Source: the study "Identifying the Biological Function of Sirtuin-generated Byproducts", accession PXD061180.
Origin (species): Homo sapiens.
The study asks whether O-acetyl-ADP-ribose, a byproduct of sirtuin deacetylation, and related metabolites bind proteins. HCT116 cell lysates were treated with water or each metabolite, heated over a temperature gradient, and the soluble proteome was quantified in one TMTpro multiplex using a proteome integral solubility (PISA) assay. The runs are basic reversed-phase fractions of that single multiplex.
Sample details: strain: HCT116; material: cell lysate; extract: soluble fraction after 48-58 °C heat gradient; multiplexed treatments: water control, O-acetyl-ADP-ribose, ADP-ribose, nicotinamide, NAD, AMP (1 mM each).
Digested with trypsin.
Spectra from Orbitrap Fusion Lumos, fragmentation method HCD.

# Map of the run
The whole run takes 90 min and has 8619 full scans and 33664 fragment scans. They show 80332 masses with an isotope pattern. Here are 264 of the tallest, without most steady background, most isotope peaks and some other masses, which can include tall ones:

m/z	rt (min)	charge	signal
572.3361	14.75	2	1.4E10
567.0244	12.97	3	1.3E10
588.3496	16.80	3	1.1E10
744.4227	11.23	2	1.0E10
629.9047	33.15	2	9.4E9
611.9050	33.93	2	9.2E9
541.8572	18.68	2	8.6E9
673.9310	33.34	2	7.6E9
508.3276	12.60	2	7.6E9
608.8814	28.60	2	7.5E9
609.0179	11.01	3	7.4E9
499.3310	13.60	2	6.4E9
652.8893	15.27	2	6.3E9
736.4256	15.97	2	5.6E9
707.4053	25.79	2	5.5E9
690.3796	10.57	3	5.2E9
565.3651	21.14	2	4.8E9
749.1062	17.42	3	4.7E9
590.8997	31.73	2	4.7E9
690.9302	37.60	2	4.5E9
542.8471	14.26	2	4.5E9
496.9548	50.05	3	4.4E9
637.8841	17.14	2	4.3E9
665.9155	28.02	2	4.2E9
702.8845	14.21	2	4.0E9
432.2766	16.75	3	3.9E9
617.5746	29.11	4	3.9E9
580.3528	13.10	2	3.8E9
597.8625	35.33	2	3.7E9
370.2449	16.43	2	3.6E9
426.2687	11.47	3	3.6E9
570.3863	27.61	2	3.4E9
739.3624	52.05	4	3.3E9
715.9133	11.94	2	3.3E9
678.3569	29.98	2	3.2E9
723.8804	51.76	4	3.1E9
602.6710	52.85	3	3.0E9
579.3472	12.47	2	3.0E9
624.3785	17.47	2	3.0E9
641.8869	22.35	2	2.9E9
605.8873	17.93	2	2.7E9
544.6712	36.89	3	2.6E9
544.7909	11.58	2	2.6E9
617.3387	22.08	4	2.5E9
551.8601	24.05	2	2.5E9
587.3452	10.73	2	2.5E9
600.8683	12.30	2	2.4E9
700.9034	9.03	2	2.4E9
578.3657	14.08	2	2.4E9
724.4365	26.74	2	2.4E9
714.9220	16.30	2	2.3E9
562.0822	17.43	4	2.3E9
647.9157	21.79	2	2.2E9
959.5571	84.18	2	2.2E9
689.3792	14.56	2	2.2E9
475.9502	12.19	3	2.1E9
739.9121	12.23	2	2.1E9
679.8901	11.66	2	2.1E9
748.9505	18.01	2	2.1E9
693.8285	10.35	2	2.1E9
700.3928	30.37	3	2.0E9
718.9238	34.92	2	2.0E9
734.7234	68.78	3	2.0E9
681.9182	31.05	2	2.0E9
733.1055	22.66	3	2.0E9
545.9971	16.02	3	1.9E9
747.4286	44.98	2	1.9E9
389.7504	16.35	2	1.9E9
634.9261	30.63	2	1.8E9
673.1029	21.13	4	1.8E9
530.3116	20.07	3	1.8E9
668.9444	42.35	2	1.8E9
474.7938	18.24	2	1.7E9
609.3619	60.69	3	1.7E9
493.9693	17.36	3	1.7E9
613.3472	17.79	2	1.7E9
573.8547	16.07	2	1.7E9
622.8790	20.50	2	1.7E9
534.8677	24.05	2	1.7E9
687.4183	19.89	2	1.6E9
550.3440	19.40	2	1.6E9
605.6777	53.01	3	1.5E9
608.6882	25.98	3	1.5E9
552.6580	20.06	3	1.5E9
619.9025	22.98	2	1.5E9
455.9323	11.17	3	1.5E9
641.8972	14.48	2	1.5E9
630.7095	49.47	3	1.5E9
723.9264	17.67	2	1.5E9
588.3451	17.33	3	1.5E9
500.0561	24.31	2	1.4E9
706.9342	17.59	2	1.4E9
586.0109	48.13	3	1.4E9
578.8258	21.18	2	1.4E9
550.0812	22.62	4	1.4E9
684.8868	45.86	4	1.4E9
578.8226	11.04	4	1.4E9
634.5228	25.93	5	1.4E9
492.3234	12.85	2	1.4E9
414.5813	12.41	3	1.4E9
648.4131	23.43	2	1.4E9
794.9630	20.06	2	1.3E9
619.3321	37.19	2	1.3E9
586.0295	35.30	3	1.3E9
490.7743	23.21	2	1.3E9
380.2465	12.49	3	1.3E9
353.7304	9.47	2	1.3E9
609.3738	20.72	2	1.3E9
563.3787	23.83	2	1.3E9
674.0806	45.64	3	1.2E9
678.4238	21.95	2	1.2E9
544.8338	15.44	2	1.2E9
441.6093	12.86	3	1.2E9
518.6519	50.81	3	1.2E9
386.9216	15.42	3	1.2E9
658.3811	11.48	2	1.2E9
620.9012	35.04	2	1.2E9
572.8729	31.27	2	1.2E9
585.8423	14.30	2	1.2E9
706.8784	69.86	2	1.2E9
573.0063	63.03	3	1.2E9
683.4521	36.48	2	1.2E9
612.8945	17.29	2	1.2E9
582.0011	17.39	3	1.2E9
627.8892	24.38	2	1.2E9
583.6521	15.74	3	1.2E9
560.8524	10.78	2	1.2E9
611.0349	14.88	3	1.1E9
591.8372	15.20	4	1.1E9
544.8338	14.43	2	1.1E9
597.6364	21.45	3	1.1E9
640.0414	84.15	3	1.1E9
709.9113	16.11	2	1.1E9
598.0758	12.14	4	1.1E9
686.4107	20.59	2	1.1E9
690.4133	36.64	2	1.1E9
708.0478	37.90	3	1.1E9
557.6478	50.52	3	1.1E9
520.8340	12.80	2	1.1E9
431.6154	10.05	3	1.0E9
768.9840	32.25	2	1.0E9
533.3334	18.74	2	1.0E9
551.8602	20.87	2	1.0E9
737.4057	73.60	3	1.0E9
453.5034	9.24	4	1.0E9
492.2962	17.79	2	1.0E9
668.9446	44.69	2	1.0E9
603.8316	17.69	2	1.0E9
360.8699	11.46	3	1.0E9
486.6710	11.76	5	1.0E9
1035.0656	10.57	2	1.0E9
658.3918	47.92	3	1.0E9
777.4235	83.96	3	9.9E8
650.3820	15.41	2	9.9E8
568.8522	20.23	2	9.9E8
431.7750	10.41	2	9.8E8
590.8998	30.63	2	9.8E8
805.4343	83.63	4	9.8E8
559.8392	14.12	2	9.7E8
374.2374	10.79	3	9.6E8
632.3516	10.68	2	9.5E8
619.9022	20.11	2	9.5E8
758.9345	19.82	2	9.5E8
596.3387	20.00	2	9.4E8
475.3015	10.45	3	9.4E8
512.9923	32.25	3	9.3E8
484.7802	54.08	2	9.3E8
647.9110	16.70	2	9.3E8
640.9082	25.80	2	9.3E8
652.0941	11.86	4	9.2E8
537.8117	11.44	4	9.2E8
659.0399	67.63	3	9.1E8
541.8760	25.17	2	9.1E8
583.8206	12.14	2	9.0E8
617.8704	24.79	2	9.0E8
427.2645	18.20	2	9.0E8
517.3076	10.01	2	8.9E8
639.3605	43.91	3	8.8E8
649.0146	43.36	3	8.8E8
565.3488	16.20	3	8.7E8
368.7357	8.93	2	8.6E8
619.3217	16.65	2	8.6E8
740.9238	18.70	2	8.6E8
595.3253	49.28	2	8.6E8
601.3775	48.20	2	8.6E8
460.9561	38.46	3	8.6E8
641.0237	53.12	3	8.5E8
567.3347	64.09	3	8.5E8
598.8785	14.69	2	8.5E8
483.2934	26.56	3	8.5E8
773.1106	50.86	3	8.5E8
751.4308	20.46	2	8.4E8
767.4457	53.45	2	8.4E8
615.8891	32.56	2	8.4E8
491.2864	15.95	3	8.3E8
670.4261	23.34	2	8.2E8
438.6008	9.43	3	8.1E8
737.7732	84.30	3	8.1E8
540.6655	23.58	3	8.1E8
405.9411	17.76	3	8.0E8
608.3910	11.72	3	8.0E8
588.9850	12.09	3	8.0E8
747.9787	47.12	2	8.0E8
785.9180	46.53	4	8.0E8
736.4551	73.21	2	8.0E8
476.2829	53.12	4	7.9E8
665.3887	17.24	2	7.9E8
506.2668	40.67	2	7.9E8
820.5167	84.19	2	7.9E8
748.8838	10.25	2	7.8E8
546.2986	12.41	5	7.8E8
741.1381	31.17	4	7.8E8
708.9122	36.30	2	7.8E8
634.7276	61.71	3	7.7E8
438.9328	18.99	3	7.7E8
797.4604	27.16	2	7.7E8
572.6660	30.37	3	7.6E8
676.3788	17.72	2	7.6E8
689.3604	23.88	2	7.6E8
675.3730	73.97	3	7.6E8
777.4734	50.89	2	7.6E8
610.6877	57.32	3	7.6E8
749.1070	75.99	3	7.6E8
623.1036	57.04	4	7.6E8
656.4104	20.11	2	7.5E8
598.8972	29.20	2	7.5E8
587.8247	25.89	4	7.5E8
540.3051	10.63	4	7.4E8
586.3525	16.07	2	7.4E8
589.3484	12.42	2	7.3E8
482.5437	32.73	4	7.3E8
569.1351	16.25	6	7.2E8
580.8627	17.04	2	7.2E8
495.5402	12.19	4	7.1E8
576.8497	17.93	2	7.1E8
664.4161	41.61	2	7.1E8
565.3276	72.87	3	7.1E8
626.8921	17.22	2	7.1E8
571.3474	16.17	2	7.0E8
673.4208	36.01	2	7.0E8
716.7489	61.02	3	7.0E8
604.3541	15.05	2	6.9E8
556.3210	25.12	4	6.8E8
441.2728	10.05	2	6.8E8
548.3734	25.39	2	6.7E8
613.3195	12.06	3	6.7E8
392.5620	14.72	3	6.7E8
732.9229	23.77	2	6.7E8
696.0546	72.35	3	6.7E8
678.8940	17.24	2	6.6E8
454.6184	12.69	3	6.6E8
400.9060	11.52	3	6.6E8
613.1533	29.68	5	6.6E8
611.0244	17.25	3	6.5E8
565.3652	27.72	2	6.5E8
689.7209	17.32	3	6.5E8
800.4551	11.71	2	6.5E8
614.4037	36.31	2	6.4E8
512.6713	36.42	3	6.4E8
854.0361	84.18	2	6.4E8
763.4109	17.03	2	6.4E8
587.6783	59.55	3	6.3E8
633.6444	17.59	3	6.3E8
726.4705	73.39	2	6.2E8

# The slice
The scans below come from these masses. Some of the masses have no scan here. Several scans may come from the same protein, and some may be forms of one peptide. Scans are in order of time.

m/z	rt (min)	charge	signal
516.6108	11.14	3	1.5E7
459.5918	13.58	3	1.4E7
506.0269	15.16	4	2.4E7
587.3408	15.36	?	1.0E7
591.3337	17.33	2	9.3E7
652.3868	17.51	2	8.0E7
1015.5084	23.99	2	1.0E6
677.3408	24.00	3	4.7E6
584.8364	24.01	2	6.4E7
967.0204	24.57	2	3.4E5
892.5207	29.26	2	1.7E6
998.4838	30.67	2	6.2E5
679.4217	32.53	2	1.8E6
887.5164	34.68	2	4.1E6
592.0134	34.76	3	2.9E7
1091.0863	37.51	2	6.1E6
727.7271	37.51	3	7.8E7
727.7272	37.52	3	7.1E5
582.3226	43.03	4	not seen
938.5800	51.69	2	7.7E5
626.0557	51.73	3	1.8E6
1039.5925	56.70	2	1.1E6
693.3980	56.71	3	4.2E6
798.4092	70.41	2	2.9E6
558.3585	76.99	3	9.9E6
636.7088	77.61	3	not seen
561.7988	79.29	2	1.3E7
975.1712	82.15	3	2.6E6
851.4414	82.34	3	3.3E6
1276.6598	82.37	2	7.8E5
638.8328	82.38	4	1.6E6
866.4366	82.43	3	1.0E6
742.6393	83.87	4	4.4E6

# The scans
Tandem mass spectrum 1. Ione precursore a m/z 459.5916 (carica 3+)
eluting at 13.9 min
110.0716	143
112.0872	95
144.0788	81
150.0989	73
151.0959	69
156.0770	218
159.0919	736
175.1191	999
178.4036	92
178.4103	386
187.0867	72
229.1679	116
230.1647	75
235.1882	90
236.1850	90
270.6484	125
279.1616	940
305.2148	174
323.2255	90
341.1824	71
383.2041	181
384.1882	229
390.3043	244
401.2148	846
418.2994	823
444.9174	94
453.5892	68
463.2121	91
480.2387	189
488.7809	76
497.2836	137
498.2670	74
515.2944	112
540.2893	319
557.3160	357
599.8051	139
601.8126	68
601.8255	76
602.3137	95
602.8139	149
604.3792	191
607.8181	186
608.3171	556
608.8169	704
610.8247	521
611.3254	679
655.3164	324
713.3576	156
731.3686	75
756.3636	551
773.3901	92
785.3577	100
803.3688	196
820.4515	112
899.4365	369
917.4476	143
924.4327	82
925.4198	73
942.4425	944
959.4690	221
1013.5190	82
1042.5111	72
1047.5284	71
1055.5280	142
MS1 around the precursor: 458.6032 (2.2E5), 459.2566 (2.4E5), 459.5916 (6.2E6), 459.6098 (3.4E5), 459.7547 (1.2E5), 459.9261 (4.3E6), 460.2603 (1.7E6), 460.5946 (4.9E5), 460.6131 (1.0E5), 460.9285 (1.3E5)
Likeliest peptide: (tmtpro)-IWTDRPER
Certainty: 0.98
Protein: Xaa-Pro aminopeptidase 1 (XPNPEP1, Q9NQW7)
Marked peaks: {"112.0872": "imm. R-NH3", "159.0919": "imm. W", "175.1191": "y1+", "270.6484": "y4-NH3++", "279.1616": "y4++", "305.2148": "cleaved tag", "383.2041": "y3-H2O+", "384.1882": "y3-NH3+", "390.3043": "a1+", "401.2148": "y3+", "418.2994": "b1+", "453.5892": "precursor-H2O+++", "480.2387": "y7++", "488.7809": "b5++", "540.2893": "y4-NH3+", "557.3160": "y4+", "601.8255": "b7++", "604.3792": "b2+", "655.3164": "y5-NH3+", "756.3636": "y6-NH3+", "773.3901": "y6+", "820.4515": "b4+", "942.4425": "y7-NH3+", "959.4690": "y7+"}

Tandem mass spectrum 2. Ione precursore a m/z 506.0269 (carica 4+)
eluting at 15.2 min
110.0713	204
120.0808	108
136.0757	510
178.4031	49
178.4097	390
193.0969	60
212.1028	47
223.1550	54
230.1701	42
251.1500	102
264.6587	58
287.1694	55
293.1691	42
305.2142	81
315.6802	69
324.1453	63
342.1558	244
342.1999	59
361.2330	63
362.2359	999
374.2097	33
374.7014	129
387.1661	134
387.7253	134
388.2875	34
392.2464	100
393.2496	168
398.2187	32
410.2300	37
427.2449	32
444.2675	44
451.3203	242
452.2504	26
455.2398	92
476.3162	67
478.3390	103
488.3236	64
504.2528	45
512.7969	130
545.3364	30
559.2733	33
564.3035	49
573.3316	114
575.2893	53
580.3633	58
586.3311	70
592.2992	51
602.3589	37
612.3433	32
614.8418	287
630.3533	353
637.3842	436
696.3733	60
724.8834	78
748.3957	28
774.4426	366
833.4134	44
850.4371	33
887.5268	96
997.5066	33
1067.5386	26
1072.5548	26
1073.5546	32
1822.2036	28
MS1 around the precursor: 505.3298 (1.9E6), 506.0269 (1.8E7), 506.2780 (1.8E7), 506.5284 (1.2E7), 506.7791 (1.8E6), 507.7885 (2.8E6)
Likeliest peptide: (tmtpro)-GPNGYGFHLHGEK(tmtpro)
Certainty: 0.99
Protein: Na(+)/H(+) exchange regulatory cofactor NHE-RF1 (NHERF1, O14745)
Marked peaks: {"110.0713": "imm. H", "120.0808": "imm. F", "136.0757": "imm. Y", "212.1028": "int. PN", "223.1550": "int. HL-CO", "251.1500": "int. HL", "305.2142": "cleaved tag", "342.1558": "int. GFH", "342.1999": "y6+++", "362.2359": "b1+", "387.7253": "y4++", "398.2187": "int. FHL", "410.2300": "y8+++", "444.2675": "y5++", "451.3203": "y1+", "455.2398": "int. GFHL", "512.7969": "y6++", "545.3364": "a3+", "559.2733": "b8-NH3++", "573.3316": "b3+", "580.3633": "y2+", "586.3311": "y7++", "602.3589": "a4+", "612.3433": "b4-H2O+", "614.8418": "y8++", "630.3533": "b4+", "637.3842": "y3+", "696.3733": "y9++", "724.8834": "y10++", "774.4426": "y4+", "833.4134": "b6-NH3+", "850.4371": "b6+", "887.5268": "y5+", "997.5066": "b7+"}

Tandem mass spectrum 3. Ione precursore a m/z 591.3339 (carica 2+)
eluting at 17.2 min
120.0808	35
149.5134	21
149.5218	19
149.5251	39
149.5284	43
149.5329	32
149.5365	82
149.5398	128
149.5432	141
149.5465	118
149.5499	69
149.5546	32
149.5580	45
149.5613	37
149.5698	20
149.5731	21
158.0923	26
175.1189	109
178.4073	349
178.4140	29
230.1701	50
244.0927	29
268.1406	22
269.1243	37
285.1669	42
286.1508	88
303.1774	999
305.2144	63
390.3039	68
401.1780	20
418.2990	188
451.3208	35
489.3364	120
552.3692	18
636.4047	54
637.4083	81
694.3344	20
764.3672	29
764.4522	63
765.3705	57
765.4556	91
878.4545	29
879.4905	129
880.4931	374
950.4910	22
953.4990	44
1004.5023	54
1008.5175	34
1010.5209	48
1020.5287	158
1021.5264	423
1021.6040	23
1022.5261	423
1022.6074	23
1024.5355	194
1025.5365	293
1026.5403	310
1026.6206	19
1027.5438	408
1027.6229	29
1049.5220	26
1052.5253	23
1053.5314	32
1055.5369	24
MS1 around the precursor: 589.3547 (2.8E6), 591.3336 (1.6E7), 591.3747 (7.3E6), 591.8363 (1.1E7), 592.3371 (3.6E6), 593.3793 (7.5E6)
Likeliest peptide: (tmtpro)-LAFQDQR
Certainty: 0.99
Protein: Fascin (FSCN1, Q16658)
Marked peaks: {"120.0808": "imm. F", "158.0923": "y1-NH3+", "175.1189": "y1+", "285.1669": "y2-H2O+", "286.1508": "y2-NH3+", "303.1774": "y2+", "305.2144": "cleaved tag", "390.3039": "a1+", "401.1780": "y3-NH3+", "418.2990": "b1+", "489.3364": "b2+", "636.4047": "b3+", "764.3672": "y6+", "879.4905": "b5+"}

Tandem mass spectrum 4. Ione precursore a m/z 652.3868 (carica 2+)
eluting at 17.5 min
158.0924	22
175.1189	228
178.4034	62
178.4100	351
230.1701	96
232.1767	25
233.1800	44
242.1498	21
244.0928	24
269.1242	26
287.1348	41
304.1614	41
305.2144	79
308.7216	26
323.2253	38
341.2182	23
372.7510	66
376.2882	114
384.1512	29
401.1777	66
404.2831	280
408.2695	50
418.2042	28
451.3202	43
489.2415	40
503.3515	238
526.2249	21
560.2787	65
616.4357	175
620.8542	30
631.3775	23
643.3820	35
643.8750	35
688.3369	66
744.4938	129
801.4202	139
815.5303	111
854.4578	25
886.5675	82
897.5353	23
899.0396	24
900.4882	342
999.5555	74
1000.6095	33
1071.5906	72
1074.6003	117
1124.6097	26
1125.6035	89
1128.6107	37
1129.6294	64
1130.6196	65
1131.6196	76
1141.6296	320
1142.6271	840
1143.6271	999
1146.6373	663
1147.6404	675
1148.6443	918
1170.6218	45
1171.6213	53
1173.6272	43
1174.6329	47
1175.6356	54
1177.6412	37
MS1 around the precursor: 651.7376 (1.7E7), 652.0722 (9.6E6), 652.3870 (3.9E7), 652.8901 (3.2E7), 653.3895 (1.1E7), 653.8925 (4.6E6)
Likeliest peptide: (tmtpro)-VVLQAANER
Certainty: 0.99
Protein: Fascin (FSCN1, Q16658)
Marked peaks: {"158.0924": "y1-NH3+", "175.1189": "y1+", "287.1348": "y2-NH3+", "304.1614": "y2+", "305.2144": "cleaved tag", "341.2182": "int. VLQ", "376.2882": "a1+", "401.1777": "y3-NH3+", "404.2831": "b1+", "418.2042": "y3+", "489.2415": "y4+", "503.3515": "b2+", "560.2787": "y5+", "616.4357": "b3+", "643.3820": "precursor-H2O++", "643.8750": "precursor-NH3++", "688.3369": "y6+", "744.4938": "b4+", "801.4202": "y7+", "815.5303": "b5+", "886.5675": "b6+", "900.4882": "y8+", "1000.6095": "b7+"}

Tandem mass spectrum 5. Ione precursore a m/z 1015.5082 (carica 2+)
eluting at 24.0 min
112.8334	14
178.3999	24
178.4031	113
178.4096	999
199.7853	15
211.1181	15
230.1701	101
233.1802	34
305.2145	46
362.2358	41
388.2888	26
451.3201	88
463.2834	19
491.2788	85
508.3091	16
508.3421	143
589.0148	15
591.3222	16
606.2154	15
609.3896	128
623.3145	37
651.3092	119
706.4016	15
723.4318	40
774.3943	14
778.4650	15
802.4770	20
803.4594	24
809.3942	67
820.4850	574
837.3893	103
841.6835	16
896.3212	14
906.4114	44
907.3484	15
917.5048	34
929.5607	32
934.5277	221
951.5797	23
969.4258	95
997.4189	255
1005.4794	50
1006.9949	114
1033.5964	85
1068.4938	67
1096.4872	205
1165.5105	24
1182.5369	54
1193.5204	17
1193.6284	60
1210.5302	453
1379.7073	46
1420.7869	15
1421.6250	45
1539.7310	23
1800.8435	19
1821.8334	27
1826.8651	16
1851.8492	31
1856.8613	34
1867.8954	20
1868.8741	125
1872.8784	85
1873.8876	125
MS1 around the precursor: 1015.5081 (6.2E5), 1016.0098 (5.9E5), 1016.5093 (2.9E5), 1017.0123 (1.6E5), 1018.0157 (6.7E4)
Likeliest peptide: (tmtpro)-GEC(cam)WC(cam)VNPNTGK(tmtpro)
Certainty: 0.99
Protein: Insulin-like growth factor-binding protein 2 (IGFBP2, P18065)
Marked peaks: {"305.2145": "cleaved tag", "362.2358": "b1+", "451.3201": "y1+", "463.2834": "a2+", "491.2788": "b2+", "508.3421": "y2+", "606.2154": "int. C(cam)WC(cam)V", "609.3896": "y3+", "623.3145": "a3+", "651.3092": "b3+", "706.4016": "y4-NH3+", "723.4318": "y4+", "802.4770": "y5-H2O+", "803.4594": "y5-NH3+", "809.3942": "a4+", "820.4850": "y5+", "837.3893": "b4+", "917.5048": "y6-NH3+", "934.5277": "y6+", "969.4258": "a5+", "997.4189": "b5+", "1006.9949": "precursor-NH3++", "1033.5964": "y7+", "1068.4938": "a6+", "1096.4872": "b6+", "1182.5369": "a7+", "1193.6284": "y8+", "1210.5302": "b7+", "1379.7073": "y9+", "1421.6250": "b9+", "1539.7310": "y10+"}

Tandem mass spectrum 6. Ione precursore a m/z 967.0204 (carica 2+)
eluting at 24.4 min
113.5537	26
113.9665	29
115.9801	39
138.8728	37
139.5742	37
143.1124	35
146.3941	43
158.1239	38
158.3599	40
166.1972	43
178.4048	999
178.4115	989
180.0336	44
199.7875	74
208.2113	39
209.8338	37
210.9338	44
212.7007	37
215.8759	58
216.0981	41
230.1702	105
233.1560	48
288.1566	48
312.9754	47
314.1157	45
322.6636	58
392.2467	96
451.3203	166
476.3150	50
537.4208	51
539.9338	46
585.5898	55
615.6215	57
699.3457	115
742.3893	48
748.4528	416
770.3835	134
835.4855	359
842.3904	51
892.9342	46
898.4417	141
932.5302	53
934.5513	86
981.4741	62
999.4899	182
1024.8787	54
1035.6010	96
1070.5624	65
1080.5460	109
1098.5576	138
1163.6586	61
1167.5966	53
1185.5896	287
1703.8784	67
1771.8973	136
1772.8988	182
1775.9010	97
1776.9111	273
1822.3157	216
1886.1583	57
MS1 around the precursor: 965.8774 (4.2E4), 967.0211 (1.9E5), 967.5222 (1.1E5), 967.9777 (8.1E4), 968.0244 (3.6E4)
Likeliest peptide: (tmtpro)-SC(cam)FAQTVSPAEK(tmtpro)
Certainty: 0.99
Protein: Fascin (FSCN1, Q16658)
Marked peaks: {"288.1566": "int. TVS", "392.2467": "b1+", "451.3203": "y1+", "699.3457": "b3+", "742.3893": "a4+", "748.4528": "y4+", "770.3835": "b4+", "835.4855": "y5+", "898.4417": "b5+", "934.5513": "y6+", "981.4741": "b6-H2O+", "999.4899": "b6+", "1035.6010": "y7+", "1070.5624": "a7+", "1080.5460": "b7-H2O+", "1098.5576": "b7+", "1163.6586": "y8+", "1185.5896": "b8+"}

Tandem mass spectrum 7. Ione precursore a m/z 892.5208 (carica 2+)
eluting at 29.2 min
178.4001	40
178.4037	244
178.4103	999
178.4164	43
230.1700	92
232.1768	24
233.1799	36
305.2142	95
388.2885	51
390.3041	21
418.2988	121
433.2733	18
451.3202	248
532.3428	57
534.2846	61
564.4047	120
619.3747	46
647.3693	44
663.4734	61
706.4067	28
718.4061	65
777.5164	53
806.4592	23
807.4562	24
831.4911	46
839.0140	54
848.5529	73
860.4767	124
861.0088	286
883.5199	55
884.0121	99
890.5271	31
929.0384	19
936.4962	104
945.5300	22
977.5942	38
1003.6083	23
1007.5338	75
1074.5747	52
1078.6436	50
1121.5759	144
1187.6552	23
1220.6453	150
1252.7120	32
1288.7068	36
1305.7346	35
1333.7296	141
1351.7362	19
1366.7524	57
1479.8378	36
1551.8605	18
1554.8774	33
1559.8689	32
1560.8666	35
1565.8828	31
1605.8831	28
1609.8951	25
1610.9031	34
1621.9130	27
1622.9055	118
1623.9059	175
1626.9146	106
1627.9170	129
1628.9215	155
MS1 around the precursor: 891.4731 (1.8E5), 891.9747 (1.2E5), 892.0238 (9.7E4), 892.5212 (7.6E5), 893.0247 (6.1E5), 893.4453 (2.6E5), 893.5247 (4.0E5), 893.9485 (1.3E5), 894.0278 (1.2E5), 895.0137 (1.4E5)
Likeliest peptide: (tmtpro)-LNSSTEANVIK(tmtpro)
Certainty: 0.99
Protein: Nuclear receptor coactivator 7 (NCOA7, Q8NI08)
Marked peaks: {"305.2142": "cleaved tag", "390.3041": "a1+", "418.2988": "b1+", "451.3202": "y1+", "532.3428": "b2+", "564.4047": "y2+", "619.3747": "b3+", "663.4734": "y3+", "706.4067": "b4+", "777.5164": "y4+", "807.4562": "b5+", "848.5529": "y5+", "883.5199": "precursor-H2O++", "884.0121": "precursor-NH3++", "936.4962": "b6+", "977.5942": "y6+", "1007.5338": "b7+", "1078.6436": "y7+", "1121.5759": "b8+", "1220.6453": "b9+", "1252.7120": "y9+", "1305.7346": "a10+", "1333.7296": "b10+", "1366.7524": "y10+"}

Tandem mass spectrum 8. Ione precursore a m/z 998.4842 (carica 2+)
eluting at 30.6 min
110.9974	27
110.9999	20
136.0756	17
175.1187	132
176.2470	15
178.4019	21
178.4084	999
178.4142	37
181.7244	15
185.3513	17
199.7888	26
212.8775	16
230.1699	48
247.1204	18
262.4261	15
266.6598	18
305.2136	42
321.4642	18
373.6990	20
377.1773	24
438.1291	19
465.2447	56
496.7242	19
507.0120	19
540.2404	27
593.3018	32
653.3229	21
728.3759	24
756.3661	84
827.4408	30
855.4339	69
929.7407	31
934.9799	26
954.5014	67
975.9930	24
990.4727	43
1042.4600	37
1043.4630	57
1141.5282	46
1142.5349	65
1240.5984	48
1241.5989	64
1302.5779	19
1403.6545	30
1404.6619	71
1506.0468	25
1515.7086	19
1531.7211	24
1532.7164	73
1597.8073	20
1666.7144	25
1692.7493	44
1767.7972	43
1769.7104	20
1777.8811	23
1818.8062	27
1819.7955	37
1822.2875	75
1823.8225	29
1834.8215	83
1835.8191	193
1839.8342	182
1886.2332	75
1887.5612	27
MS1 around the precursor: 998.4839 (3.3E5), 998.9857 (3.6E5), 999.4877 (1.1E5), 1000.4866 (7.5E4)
Likeliest peptide: (tmtpro)-C(cam)QYVVTC(cam)AGLYSDR
Certainty: 0.99
Protein: L-2-hydroxyglutarate dehydrogenase, mitochondrial (L2HGDH, Q9H9P8)
Marked peaks: {"136.0756": "imm. Y", "175.1187": "y1+", "305.2136": "cleaved tag", "377.1773": "y3+", "465.2447": "b1+", "540.2404": "y4+", "593.3018": "b2+", "653.3229": "y5+", "728.3759": "a3+", "756.3661": "b3+", "827.4408": "a4+", "855.4339": "b4+", "954.5014": "b5+", "1042.4600": "y9+", "1141.5282": "y10+", "1142.5349": "y10+ isotope", "1240.5984": "y11+", "1241.5989": "y11+ isotope", "1403.6545": "y12+", "1531.7211": "y13+"}

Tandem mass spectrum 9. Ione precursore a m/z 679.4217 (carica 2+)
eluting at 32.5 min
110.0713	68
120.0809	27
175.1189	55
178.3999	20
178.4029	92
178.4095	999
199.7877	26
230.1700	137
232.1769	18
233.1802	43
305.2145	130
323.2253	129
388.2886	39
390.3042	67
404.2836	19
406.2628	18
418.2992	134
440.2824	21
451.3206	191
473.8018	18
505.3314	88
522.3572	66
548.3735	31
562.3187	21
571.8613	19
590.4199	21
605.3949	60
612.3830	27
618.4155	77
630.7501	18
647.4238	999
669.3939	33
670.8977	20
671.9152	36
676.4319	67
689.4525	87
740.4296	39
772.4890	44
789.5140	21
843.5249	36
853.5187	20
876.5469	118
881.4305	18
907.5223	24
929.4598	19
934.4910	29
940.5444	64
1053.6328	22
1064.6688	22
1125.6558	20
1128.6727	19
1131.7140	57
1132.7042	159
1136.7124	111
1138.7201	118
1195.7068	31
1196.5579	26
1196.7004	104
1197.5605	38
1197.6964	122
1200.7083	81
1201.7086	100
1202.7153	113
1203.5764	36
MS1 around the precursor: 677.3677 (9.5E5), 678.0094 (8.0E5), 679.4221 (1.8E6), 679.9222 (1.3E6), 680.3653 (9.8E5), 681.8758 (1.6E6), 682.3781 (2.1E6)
Likeliest peptide: (tmtpro)-ISLAM(ox)AK(tmtpro)
Certainty: 0.99
Protein: Na(+)/H(+) exchange regulatory cofactor NHE-RF1 (NHERF1, O14745)
Marked peaks: {"305.2145": "cleaved tag", "390.3042": "a1+", "418.2992": "b1+", "451.3206": "y1+", "505.3314": "b2+", "522.3572": "y2+", "590.4199": "a3+", "605.3949": "y3-CH4SO+", "618.4155": "b3+", "647.4238": "precursor-CH4SO++", "669.3939": "y3+", "676.4319": "y4-CH4SO+", "689.4525": "b4+", "740.4296": "y4+", "772.4890": "b5-CH4SO+", "789.5140": "y5-CH4SO+", "843.5249": "b6-CH4SO+", "853.5187": "y5+", "876.5469": "y6-CH4SO+", "907.5223": "b6+", "940.5444": "y6+"}

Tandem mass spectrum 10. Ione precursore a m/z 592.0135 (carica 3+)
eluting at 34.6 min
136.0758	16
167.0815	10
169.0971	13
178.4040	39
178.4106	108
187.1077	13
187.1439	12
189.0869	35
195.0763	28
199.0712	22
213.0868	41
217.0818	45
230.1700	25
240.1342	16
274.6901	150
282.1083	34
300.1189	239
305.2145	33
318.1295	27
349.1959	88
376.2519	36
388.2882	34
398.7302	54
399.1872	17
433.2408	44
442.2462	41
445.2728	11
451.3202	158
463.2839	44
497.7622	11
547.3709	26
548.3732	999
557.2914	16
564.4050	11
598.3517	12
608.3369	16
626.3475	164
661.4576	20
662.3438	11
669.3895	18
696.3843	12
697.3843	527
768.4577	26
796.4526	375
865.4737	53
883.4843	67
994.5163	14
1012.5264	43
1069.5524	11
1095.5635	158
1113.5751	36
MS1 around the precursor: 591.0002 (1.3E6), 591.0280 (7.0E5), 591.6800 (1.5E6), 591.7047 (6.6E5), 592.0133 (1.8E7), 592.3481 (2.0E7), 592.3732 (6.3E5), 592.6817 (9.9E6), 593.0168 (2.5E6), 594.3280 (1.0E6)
Likeliest peptide: (tmtpro)-ASYAVSETIPK(tmtpro)
Certainty: 0.99
Protein: Xaa-Pro aminopeptidase 1 (XPNPEP1, Q9NQW7)
Marked peaks: {"136.0758": "imm. Y", "169.0971": "int. VS-H2O", "187.1077": "int. VS", "189.0869": "int. SE-CO", "199.0712": "int. SE-H2O", "217.0818": "int. SE", "274.6901": "y2++", "300.1189": "int. SET-H2O", "305.2145": "cleaved tag", "318.1295": "int. SET", "376.2519": "b1+", "445.2728": "b2-H2O+", "451.3202": "y1+", "463.2839": "b2+", "548.3732": "y2+", "598.3517": "a3+", "608.3369": "b3-H2O+", "626.3475": "b3+", "661.4576": "y3+", "669.3895": "a4+", "697.3843": "b4+", "768.4577": "a5+", "796.4526": "b5+", "865.4737": "b6-H2O+", "883.4843": "b6+", "994.5163": "b7-H2O+", "1012.5264": "b7+", "1095.5635": "b8-H2O+", "1113.5751": "b8+"}

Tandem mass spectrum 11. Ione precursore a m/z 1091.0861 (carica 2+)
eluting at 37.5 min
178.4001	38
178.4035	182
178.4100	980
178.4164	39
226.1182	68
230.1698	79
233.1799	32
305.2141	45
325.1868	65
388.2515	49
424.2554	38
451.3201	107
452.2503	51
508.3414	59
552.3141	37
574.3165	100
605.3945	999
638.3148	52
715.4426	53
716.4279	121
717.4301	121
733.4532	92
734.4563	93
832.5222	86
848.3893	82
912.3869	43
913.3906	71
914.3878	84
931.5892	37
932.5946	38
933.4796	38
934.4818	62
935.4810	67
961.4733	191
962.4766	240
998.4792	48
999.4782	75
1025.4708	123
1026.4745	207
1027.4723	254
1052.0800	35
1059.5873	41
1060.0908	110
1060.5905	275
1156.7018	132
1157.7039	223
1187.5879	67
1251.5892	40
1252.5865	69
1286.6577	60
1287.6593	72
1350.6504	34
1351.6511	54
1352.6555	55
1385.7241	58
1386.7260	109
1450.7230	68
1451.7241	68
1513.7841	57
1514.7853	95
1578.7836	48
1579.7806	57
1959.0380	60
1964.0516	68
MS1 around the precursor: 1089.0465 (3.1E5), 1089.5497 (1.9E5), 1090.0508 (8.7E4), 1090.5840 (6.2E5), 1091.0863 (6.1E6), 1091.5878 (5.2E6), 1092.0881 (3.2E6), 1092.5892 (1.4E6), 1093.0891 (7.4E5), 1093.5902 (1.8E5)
Likeliest peptide: (tmtpro)-M(ox)ADC(cam)GGLPQVVQPGK(tmtpro)
Certainty: 0.99
Protein: Protein NDRG3 (NDRG3, Q9UGV2)
Marked peaks: {"305.2141": "cleaved tag", "325.1868": "int. PQV", "424.2554": "a1+", "451.3201": "y1+", "452.2503": "b1+", "508.3414": "y2+", "552.3141": "int. PQVVQ", "574.3165": "b3-CH4SO+", "605.3945": "y3+", "638.3148": "b3+", "715.4426": "y4-H2O+", "716.4279": "y4-NH3+", "733.4532": "y4+", "832.5222": "y5+", "848.3893": "b6-CH4SO+", "912.3869": "b6+", "931.5892": "y6+", "932.5946": "y6+ isotope", "961.4733": "b7-CH4SO+", "1025.4708": "b7+", "1156.7018": "y8+"}

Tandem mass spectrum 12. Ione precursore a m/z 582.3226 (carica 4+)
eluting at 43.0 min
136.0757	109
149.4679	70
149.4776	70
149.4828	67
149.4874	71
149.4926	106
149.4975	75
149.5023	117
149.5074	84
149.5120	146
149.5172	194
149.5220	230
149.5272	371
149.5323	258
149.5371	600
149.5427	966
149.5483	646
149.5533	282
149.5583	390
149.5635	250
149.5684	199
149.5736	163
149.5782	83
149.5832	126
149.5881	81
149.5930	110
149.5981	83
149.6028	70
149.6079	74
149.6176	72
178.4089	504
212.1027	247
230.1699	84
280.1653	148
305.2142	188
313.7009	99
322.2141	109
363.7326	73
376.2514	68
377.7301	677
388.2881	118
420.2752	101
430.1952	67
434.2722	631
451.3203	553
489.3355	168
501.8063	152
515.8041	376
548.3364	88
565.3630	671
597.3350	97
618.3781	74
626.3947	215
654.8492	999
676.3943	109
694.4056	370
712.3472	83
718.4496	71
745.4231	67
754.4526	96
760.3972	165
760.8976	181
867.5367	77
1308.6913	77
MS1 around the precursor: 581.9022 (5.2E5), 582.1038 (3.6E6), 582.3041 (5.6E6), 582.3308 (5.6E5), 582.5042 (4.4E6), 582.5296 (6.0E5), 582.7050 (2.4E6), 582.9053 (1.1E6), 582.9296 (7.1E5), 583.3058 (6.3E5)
Likeliest peptide: (tmtpro)-ALHQLYYDPNIENK(tmtpro)
Certainty: 0.99
Protein: Importin-13 (IPO13, O94829)
Marked peaks: {"136.0757": "imm. Y", "212.1027": "int. PN", "305.2142": "cleaved tag", "313.7009": "b3++", "376.2514": "b1+", "377.7301": "b4++", "434.2722": "b5++", "451.3203": "y1+", "489.3355": "b2+", "515.8041": "b6++", "548.3364": "y2-NH3+", "565.3630": "y2+", "597.3350": "b7++", "626.3947": "b3+", "654.8492": "b8++", "676.3943": "y3-H2O+", "694.4056": "y3+", "754.4526": "b4+", "760.3972": "b10++", "760.8976": "b10++ isotope", "867.5367": "b5+", "1308.6913": "b8+"}

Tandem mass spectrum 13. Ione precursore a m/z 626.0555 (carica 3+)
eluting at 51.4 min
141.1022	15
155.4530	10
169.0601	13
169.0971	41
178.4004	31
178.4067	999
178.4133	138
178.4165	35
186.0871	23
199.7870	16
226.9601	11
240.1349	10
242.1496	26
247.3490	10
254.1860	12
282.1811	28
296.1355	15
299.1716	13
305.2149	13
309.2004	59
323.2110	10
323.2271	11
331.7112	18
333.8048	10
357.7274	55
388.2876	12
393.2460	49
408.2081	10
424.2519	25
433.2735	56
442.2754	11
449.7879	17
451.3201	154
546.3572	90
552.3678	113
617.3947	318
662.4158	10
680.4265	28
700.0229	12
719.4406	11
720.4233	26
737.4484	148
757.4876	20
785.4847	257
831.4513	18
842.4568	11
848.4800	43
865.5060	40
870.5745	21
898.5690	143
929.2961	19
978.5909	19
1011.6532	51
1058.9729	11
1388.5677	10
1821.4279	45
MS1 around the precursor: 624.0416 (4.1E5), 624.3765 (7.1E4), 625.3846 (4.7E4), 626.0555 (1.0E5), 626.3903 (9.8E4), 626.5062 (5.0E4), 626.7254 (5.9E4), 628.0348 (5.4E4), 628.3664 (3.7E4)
Likeliest peptide: (tmtpro)-QLAPAILQGQTK(tmtpro)
Certainty: 0.99
Protein: CDK5 regulatory subunit-associated protein 3 (CDK5RAP3, Q96JB5)
Marked peaks: {"141.1022": "int. AP-CO", "169.0971": "int. AP", "186.0871": "int. QG", "240.1349": "int. APA", "242.1496": "int. LQ", "282.1811": "int. LAP", "299.1716": "int. LQG", "305.2149": "cleaved tag", "331.7112": "y3-H2O++", "424.2519": "y5-H2O++", "433.2735": "b1+", "451.3201": "y1+", "546.3572": "b2+", "552.3678": "y2+", "617.3947": "b3+", "662.4158": "y3-H2O+", "680.4265": "y3+", "719.4406": "y4-H2O+", "720.4233": "y4-NH3+", "737.4484": "y4+", "757.4876": "a5+", "785.4847": "b5+", "848.4800": "y5-NH3+", "865.5060": "y5+", "870.5745": "a6+", "898.5690": "b6+", "978.5909": "y6+", "1011.6532": "b7+"}

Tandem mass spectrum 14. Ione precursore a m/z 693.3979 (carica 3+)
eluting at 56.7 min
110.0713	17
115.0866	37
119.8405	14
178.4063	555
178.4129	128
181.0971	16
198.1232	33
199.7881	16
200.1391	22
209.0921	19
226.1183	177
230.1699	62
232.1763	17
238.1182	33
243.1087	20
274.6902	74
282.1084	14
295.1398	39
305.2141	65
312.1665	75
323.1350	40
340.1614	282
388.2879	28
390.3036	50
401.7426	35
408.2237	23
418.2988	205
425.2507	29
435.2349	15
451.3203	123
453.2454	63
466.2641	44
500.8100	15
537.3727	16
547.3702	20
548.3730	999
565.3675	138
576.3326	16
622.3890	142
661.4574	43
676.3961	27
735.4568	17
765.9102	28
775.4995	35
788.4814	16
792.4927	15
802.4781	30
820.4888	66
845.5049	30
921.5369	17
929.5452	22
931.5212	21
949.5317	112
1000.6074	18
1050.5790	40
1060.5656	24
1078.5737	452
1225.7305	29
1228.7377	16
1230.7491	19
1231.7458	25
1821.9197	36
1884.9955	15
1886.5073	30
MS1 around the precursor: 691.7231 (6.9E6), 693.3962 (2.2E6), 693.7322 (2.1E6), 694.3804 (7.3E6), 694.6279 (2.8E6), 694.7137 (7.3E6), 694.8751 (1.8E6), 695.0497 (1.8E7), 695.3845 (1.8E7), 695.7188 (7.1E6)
Likeliest peptide: (tmtpro)-IFGPTEEPQNIPK(tmtpro)
Certainty: 0.99
Protein: Jupiter microtubule associated homolog 2 (JPT2, Q9H910)
Marked peaks: {"198.1232": "int. PQ-CO", "226.1183": "int. PQ", "243.1087": "int. QN", "274.6902": "y2++", "305.2141": "cleaved tag", "340.1614": "int. PQN", "390.3036": "a1+", "418.2988": "b1+", "451.3203": "y1+", "453.2454": "int. PQNI", "500.8100": "y6++", "537.3727": "a2+", "548.3730": "y2+", "565.3675": "b2+", "622.3890": "b3+", "661.4574": "y3+", "775.4995": "y4+", "792.4927": "a5+", "802.4781": "b5-H2O+", "820.4888": "b5+", "921.5369": "a6+", "931.5212": "b6-H2O+", "949.5317": "b6+", "1000.6074": "y6+", "1050.5790": "a7+", "1060.5656": "b7-H2O+", "1078.5737": "b7+"}

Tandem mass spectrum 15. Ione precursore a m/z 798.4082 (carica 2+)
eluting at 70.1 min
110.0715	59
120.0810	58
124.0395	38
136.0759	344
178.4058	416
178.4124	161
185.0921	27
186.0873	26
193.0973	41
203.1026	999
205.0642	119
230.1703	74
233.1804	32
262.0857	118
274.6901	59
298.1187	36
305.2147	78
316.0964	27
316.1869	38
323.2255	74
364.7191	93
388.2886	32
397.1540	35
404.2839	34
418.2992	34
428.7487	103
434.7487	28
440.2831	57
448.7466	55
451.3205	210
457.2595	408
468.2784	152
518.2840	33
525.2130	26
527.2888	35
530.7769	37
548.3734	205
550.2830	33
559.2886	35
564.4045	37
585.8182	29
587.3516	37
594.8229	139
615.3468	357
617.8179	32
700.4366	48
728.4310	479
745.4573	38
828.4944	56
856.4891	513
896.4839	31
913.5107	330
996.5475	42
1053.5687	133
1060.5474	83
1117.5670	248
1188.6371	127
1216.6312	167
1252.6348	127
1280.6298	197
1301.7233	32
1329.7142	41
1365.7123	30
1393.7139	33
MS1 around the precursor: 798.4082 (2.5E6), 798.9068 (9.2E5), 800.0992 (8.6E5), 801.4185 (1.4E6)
Likeliest peptide: (tmtpro)-YFLQGM(ox)GYIPS
Certainty: 0.99
Protein: Protein NDRG3 (NDRG3, Q9UGV2)
Marked peaks: {"120.0810": "imm. F", "136.0759": "imm. Y", "185.0921": "y2-H2O+", "186.0873": "int. QG", "203.1026": "y2+", "205.0642": "int. GM(ox)", "262.0857": "int. GM(ox)G", "305.2147": "cleaved tag", "316.1869": "y3+", "440.2831": "a1+", "468.2784": "b1+", "587.3516": "a2+", "615.3468": "b2+", "700.4366": "a3+", "728.4310": "b3+", "828.4944": "a4+", "856.4891": "b4+", "896.4839": "b5-NH3+", "913.5107": "b5+", "996.5475": "b6-CH4SO+", "1053.5687": "b7-CH4SO+", "1060.5474": "b6+", "1117.5670": "b7+", "1216.6312": "b8-CH4SO+", "1252.6348": "a8+", "1280.6298": "b8+", "1329.7142": "b9-CH4SO+", "1365.7123": "a9+", "1393.7139": "b9+"}

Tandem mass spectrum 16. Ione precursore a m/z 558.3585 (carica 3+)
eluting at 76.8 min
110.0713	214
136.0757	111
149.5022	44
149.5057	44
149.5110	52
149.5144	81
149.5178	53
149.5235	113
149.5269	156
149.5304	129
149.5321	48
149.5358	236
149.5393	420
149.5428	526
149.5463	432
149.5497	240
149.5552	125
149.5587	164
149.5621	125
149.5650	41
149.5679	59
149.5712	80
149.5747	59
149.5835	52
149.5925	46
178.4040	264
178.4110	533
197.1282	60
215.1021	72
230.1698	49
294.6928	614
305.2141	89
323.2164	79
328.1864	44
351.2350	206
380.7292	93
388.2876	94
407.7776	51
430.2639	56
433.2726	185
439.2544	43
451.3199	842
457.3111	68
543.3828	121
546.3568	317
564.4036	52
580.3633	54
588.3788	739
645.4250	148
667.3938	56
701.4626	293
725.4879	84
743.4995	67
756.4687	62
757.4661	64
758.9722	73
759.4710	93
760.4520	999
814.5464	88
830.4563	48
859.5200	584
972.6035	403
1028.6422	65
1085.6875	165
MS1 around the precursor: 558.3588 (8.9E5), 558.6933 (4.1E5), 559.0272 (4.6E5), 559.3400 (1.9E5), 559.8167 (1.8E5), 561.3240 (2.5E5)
Likeliest peptide: (tmtpro)-QLVDVLLHK(tmtpro)
Certainty: 0.99
Protein: Importin-13 (IPO13, O94829)
Marked peaks: {"110.0713": "imm. H", "215.1021": "int. VD", "294.6928": "y2++", "305.2141": "cleaved tag", "328.1864": "int. LVD", "351.2350": "y3++", "407.7776": "y4++", "433.2726": "b1+", "451.3199": "y1+", "457.3111": "y5++", "546.3568": "b2+", "588.3788": "y2+", "645.4250": "b3+", "701.4626": "y3+", "760.4520": "b4+", "814.5464": "y4+", "859.5200": "b5+", "972.6035": "b6+", "1028.6422": "y6+", "1085.6875": "b7+"}

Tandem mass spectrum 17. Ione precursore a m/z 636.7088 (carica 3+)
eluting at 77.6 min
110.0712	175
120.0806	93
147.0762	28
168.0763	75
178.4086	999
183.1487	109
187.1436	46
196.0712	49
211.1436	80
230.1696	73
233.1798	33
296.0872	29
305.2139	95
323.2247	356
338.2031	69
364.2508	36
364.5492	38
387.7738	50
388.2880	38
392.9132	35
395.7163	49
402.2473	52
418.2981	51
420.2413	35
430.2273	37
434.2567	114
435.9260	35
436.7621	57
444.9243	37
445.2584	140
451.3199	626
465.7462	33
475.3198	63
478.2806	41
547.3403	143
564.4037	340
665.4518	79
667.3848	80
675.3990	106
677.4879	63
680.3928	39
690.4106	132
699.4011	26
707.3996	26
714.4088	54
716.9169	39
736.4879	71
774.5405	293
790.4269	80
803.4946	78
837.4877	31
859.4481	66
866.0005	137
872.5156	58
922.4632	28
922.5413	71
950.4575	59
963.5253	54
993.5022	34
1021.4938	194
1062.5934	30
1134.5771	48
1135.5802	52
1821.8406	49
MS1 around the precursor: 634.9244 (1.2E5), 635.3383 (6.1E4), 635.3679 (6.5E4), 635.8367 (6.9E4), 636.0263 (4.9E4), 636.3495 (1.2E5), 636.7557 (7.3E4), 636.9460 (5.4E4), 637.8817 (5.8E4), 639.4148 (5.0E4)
Likeliest peptide: (tmtpro)-ELQDC(cam)ALPLLK(tmtpro)
Certainty: 0.99
Protein: Malate dehydrogenase, cytoplasmic (MDH1, P40925)
Marked peaks: {"305.2139": "cleaved tag", "387.7738": "y4++", "434.2567": "b1+", "451.3199": "y1+", "547.3403": "b2+", "564.4037": "y2+", "675.3990": "b3+", "677.4879": "y3+", "774.5405": "y4+", "790.4269": "b4+", "922.4632": "a5+", "950.4575": "b5+", "993.5022": "a6+", "1021.4938": "b6+", "1134.5771": "b7+", "1135.5802": "b7+ isotope"}

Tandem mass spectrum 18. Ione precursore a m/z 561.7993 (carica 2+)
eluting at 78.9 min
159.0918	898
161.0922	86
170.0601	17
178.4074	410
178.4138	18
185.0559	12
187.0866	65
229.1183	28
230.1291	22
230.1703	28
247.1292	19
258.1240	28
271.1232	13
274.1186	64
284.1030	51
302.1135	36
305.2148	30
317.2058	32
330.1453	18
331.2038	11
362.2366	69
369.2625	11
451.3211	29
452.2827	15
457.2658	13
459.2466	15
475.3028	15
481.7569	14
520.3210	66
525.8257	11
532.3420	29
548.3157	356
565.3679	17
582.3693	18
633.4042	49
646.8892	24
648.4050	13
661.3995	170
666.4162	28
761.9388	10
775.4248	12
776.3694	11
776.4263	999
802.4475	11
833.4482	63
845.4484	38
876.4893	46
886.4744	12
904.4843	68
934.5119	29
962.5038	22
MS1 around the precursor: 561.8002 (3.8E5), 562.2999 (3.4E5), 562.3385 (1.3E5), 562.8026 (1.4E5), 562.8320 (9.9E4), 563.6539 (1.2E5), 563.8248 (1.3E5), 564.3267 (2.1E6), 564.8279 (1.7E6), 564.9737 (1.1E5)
Likeliest peptide: (tmtpro)-GWIDWAA
Certainty: 0.90
Protein: Protein NDRG3 (NDRG3, Q9UGV2) (or a close relative)
Marked peaks: {"159.0918": "imm. W", "161.0922": "y2+", "229.1183": "int. ID", "230.1291": "int. WA-CO", "258.1240": "int. WA", "274.1186": "int. DW-CO", "302.1135": "int. DW", "305.2148": "cleaved tag", "362.2366": "b1+", "520.3210": "a2+", "548.3157": "b2+", "633.4042": "a3+", "661.3995": "b3+", "776.4263": "b4+", "934.5119": "a5+", "962.5038": "b5+"}

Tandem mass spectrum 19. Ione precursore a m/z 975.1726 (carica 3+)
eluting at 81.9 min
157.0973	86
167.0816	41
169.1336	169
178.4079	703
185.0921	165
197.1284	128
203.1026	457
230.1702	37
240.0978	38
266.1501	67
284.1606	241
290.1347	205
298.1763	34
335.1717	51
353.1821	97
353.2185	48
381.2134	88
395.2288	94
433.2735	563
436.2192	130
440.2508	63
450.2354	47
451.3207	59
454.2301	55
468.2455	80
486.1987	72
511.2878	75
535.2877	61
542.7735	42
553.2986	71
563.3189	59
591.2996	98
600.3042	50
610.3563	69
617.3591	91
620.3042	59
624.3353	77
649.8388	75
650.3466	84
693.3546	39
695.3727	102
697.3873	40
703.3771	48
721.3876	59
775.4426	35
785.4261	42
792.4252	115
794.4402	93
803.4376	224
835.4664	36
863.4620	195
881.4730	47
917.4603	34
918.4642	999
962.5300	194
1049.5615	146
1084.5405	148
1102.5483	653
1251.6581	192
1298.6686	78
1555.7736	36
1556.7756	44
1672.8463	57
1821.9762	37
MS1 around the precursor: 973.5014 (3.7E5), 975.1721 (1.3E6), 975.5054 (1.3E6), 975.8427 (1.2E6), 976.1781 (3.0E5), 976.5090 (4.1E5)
Likeliest peptide: (tmtpro)-QPSWDPSPVSSTVPAPSPLSAAAVSPS
Certainty: 0.90
Protein: Reticulon-4 (RTN4, Q9NQC3)
Marked peaks: {"169.1336": "int. PV-CO", "185.0921": "y2-H2O+", "197.1284": "int. PV", "203.1026": "y2+", "266.1501": "int. PAP", "284.1606": "int. SPV", "290.1347": "y3+", "298.1763": "int. TVP", "353.1821": "int. PAPS", "381.2134": "int. PSPV", "395.2288": "int. PSPL", "433.2735": "b1+", "440.2508": "int. PLSAA", "450.2354": "int. PAPSP", "468.2455": "int. PSPVS", "486.1987": "int. PSWD", "511.2878": "int. PLSAAA", "553.2986": "int. PSPLSA", "563.3189": "int. PAPSPL", "617.3591": "b3+", "775.4426": "a4+", "785.4261": "b4-H2O+", "803.4376": "b4+", "881.4730": "y10-H2O+", "918.4642": "b5+", "1084.5405": "b7-H2O+", "1102.5483": "b7+", "1251.6581": "y14+", "1298.6686": "b9+", "1555.7736": "b12-H2O+", "1556.7756": "b12-H2O+ isotope", "1672.8463": "b13+"}

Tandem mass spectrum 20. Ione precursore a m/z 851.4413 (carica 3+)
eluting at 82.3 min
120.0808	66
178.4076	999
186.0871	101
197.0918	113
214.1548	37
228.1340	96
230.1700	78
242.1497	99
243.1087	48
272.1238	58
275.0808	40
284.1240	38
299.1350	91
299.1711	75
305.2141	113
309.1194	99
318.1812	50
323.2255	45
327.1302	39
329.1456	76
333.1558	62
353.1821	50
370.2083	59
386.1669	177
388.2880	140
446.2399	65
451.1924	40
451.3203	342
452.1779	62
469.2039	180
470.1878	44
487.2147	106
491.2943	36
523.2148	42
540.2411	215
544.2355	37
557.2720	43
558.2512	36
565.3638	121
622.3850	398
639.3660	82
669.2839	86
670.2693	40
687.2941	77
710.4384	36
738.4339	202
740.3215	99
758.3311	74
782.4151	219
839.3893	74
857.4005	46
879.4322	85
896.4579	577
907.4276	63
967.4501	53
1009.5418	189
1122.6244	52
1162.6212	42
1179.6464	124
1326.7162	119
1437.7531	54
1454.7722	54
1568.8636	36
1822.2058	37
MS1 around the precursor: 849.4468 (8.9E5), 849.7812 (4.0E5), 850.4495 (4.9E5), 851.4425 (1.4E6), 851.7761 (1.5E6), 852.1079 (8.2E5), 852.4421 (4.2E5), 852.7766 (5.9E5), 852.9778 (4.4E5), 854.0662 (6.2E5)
Likeliest peptide: (ac)-TANGTAEAVQIQFGLINC(cam)GNK(tmtpro)
Certainty: 0.99
Protein: Fascin (FSCN1, Q16658)
Marked peaks: {"120.0808": "imm. F", "186.0871": "int. AN", "197.0918": "b2-H2O+", "214.1548": "int. QI-CO", "228.1340": "int. VQ", "242.1497": "int. QI", "243.1087": "int. ANG", "272.1238": "int. AEA", "275.0808": "int. NC(cam)", "299.1711": "int. AVQ", "305.2141": "cleaved tag", "318.1812": "int. FGL", "329.1456": "b3+", "333.1558": "int. QFG", "370.2083": "int. QIQ", "386.1669": "b4+", "446.2399": "int. IQFG", "451.3203": "y1+", "469.2039": "b5-H2O+", "470.1878": "b5-NH3+", "487.2147": "b5+", "540.2411": "b6-H2O+", "558.2512": "b6+", "565.3638": "y2+", "622.3850": "y3+", "669.2839": "b7-H2O+", "670.2693": "b7-NH3+", "687.2941": "b7+", "740.3215": "b8-H2O+", "758.3311": "b8+", "782.4151": "y4+", "839.3893": "b9-H2O+", "857.4005": "b9+", "879.4322": "y5-NH3+", "896.4579": "y5+", "967.4501": "b10-H2O+", "1009.5418": "y6+", "1122.6244": "y7+", "1162.6212": "y8-NH3+", "1179.6464": "y8+", "1326.7162": "y9+", "1437.7531": "y10-NH3+", "1454.7722": "y10+"}

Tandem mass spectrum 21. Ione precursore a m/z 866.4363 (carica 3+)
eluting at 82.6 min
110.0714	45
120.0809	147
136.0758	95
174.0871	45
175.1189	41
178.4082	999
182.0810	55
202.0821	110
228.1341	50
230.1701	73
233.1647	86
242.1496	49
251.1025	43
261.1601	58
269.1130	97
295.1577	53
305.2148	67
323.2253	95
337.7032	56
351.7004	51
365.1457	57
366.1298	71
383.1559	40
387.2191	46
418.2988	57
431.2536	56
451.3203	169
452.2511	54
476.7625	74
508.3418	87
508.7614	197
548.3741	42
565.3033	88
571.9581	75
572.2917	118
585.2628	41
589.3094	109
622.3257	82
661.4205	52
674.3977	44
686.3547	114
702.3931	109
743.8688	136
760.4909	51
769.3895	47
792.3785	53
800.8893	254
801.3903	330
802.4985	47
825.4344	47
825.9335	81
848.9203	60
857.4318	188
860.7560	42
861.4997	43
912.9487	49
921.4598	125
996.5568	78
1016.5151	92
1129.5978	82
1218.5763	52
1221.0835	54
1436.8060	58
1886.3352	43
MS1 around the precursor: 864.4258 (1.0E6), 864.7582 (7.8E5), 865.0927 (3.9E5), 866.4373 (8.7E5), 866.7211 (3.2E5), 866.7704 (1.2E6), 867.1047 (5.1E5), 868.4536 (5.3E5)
Likeliest peptide: (tmtpro)-M(ox)HIAQDINQDNLQLFLNSY
Certainty: 0.99
Protein: Protein NDRG3 (NDRG3, Q9UGV2)
Marked peaks: {"110.0714": "imm. H", "120.0809": "imm. F", "136.0758": "imm. Y", "174.0871": "int. NS-CO", "182.0810": "y1+", "202.0821": "int. NS", "228.1341": "int. IN", "233.1647": "int. LF-CO", "242.1496": "int. LQ", "251.1025": "y2-H2O+", "261.1601": "int. LF", "269.1130": "y2+", "295.1577": "b2++", "305.2148": "cleaved tag", "351.7004": "b3++", "365.1457": "y3-H2O+", "366.1298": "y3-NH3+", "383.1559": "y3+", "387.2191": "b4++", "452.2511": "b1+", "508.7614": "b6++", "565.3033": "b7++", "589.3094": "b2+", "622.3257": "b8++", "674.3977": "a3+", "686.3547": "b9++", "702.3931": "b3+", "743.8688": "b10++", "792.3785": "b11-NH3++", "800.8893": "b11++", "801.3903": "b11++ isotope", "848.9203": "b12-NH3++", "857.4318": "b12++", "860.7560": "precursor-NH3+++", "912.9487": "b13-NH3++", "921.4598": "b13++", "1016.5151": "b6+", "1129.5978": "b7+"}

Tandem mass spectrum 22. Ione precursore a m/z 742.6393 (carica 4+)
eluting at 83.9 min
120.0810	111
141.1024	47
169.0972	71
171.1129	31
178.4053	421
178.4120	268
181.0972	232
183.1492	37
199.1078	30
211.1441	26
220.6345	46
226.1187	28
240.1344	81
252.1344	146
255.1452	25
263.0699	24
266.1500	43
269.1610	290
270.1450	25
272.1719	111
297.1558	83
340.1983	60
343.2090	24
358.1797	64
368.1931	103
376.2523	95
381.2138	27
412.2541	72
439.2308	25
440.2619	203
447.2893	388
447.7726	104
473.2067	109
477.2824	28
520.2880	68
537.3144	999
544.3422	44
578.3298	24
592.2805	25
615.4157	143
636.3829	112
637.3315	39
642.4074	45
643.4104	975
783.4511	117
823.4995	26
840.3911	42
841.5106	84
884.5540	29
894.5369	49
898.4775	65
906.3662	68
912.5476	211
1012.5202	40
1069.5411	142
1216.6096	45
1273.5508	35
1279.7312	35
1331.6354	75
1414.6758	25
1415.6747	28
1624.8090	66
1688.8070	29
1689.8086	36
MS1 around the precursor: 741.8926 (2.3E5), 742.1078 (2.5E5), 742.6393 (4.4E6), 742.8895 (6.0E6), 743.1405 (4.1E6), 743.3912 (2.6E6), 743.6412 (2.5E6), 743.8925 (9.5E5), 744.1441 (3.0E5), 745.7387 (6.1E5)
Likeliest peptide: (tmtpro)-AAPVPTAPAAGAPLM(ox)DFGNDFVPPAPR
Certainty: 0.95
Protein: Reticulon-4 (RTN4, Q9NQC3)
Marked peaks: {"120.0810": "imm. F", "141.1024": "int. AP-CO", "169.0972": "int. AP", "171.1129": "int. PT-CO", "181.0972": "int. PT-H2O", "183.1492": "int. PL-CO", "199.1078": "int. PT", "211.1441": "int. PL", "220.6345": "y4++", "226.1187": "int. GAP", "240.1344": "int. APA", "252.1344": "int. PTA-H2O", "255.1452": "y2-NH3+", "263.0699": "int. M(ox)D", "266.1500": "int. PPA", "269.1610": "y5++", "270.1450": "int. PTA", "272.1719": "y2+", "297.1558": "int. PAAG", "343.2090": "y3+", "358.1797": "int. PLM(ox)", "368.1931": "int. PAAGA", "376.2523": "b1+", "440.2619": "y4+", "447.2893": "b2+", "473.2067": "int. PLM(ox)D", "520.2880": "y5-NH3+", "537.3144": "y5+", "544.3422": "b3+", "615.4157": "a4+", "636.3829": "y6+", "643.4104": "b4+", "783.4511": "y7+", "823.4995": "b6-H2O+", "841.5106": "b6+", "884.5540": "a7+", "894.5369": "b7-H2O+", "898.4775": "y8+", "912.5476": "b7+", "1012.5202": "y9+", "1069.5411": "y10+", "1216.6096": "y11+", "1279.7312": "b12+", "1331.6354": "y12+", "1414.6758": "y13-CH4SO+", "1415.6747": "y13-CH4SO+ isotope", "1624.8090": "y15-CH4SO+", "1688.8070": "y15+", "1689.8086": "y15+ isotope"}

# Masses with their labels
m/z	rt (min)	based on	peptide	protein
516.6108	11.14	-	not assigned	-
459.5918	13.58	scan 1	(tmtpro)-IWTDRPER	XPNPEP1
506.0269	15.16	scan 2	(tmtpro)-GPNGYGFHLHGEK(tmtpro)	NHERF1
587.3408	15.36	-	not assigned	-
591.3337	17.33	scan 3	(tmtpro)-LAFQDQR	FSCN1
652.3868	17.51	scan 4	(tmtpro)-VVLQAANER	FSCN1
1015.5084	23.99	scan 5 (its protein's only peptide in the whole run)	(tmtpro)-GEC(cam)WC(cam)VNPNTGK(tmtpro)	IGFBP2 (rests on one peptide)
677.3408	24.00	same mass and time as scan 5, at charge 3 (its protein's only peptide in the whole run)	(tmtpro)-GEC(cam)WC(cam)VNPNTGK(tmtpro)	IGFBP2 (rests on one peptide)
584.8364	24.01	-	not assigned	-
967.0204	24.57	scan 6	(tmtpro)-SC(cam)FAQTVSPAEK(tmtpro)	FSCN1
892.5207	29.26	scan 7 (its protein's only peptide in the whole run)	(tmtpro)-LNSSTEANVIK(tmtpro)	NCOA7 (rests on one peptide)
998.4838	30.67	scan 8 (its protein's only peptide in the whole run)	(tmtpro)-C(cam)QYVVTC(cam)AGLYSDR	L2HGDH (rests on one peptide)
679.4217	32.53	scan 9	(tmtpro)-ISLAM(ox)AK(tmtpro)	NHERF1
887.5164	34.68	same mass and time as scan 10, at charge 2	(tmtpro)-ASYAVSETIPK(tmtpro)	XPNPEP1
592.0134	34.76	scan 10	(tmtpro)-ASYAVSETIPK(tmtpro)	XPNPEP1
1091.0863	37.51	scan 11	(tmtpro)-M(ox)ADC(cam)GGLPQVVQPGK(tmtpro)	NDRG3
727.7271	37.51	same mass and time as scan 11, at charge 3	(tmtpro)-M(ox)ADC(cam)GGLPQVVQPGK(tmtpro)	NDRG3
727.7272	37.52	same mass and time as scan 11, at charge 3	(tmtpro)-M(ox)ADC(cam)GGLPQVVQPGK(tmtpro)	NDRG3
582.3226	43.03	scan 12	(tmtpro)-ALHQLYYDPNIENK(tmtpro)	IPO13
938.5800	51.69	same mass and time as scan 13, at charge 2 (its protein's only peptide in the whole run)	(tmtpro)-QLAPAILQGQTK(tmtpro)	CDK5RAP3 (rests on one peptide)
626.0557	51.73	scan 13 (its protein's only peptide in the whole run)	(tmtpro)-QLAPAILQGQTK(tmtpro)	CDK5RAP3 (rests on one peptide)
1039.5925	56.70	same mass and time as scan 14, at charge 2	(tmtpro)-IFGPTEEPQNIPK(tmtpro)	JPT2
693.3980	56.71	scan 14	(tmtpro)-IFGPTEEPQNIPK(tmtpro)	JPT2
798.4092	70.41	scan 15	(tmtpro)-YFLQGM(ox)GYIPS	NDRG3
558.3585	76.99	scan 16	(tmtpro)-QLVDVLLHK(tmtpro)	IPO13
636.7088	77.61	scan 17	(tmtpro)-ELQDC(cam)ALPLLK(tmtpro)	MDH1
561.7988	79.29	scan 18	(tmtpro)-GWIDWAA	NDRG3 (or a close relative)
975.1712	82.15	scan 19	(tmtpro)-QPSWDPSPVSSTVPAPSPLSAAAVSPS	RTN4
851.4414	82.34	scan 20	(ac)-TANGTAEAVQIQFGLINC(cam)GNK(tmtpro)	FSCN1
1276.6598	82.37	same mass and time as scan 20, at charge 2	(ac)-TANGTAEAVQIQFGLINC(cam)GNK(tmtpro)	FSCN1
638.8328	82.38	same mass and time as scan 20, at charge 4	(ac)-TANGTAEAVQIQFGLINC(cam)GNK(tmtpro)	FSCN1
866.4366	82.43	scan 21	(tmtpro)-M(ox)HIAQDINQDNLQLFLNSY	NDRG3
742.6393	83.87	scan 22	(tmtpro)-AAPVPTAPAAGAPLM(ox)DFGNDFVPPAPR	RTN4

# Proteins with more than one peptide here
- Scans 1 and 10: 2 peptides of Xaa-Pro aminopeptidase 1 (XPNPEP1, Q9NQW7). These scans cover residues 154-161 and 294-304 of its 623 residues.
- Scans 2 and 9: 2 peptides of Na(+)/H(+) exchange regulatory cofactor NHE-RF1 (NHERF1, O14745). These scans cover residues 20-32 and 325-331 of its 358 residues.
- Scans 3, 4, 6 and 20: 4 peptides of Fascin (FSCN1, Q16658). These scans cover residues 2-22, 120-131, 179-185 and 263-271 of its 493 residues.
- Scans 11, 15, 18 and 21: 4 peptides of Protein NDRG3 (NDRG3, Q9UGV2). These scans cover residues 169-175, 211-229, 287-301 and 308-318 of its 375 residues. 1 of the peptides could also come from a close relative.
- Scans 12 and 16: 2 peptides of Importin-13 (IPO13, O94829). These scans cover residues 29-42 and 392-400 of its 963 residues.
- Scans 19 and 22: 2 peptides of Reticulon-4 (RTN4, Q9NQC3). These scans cover residues 65-91 and 105-131 of its 1192 residues.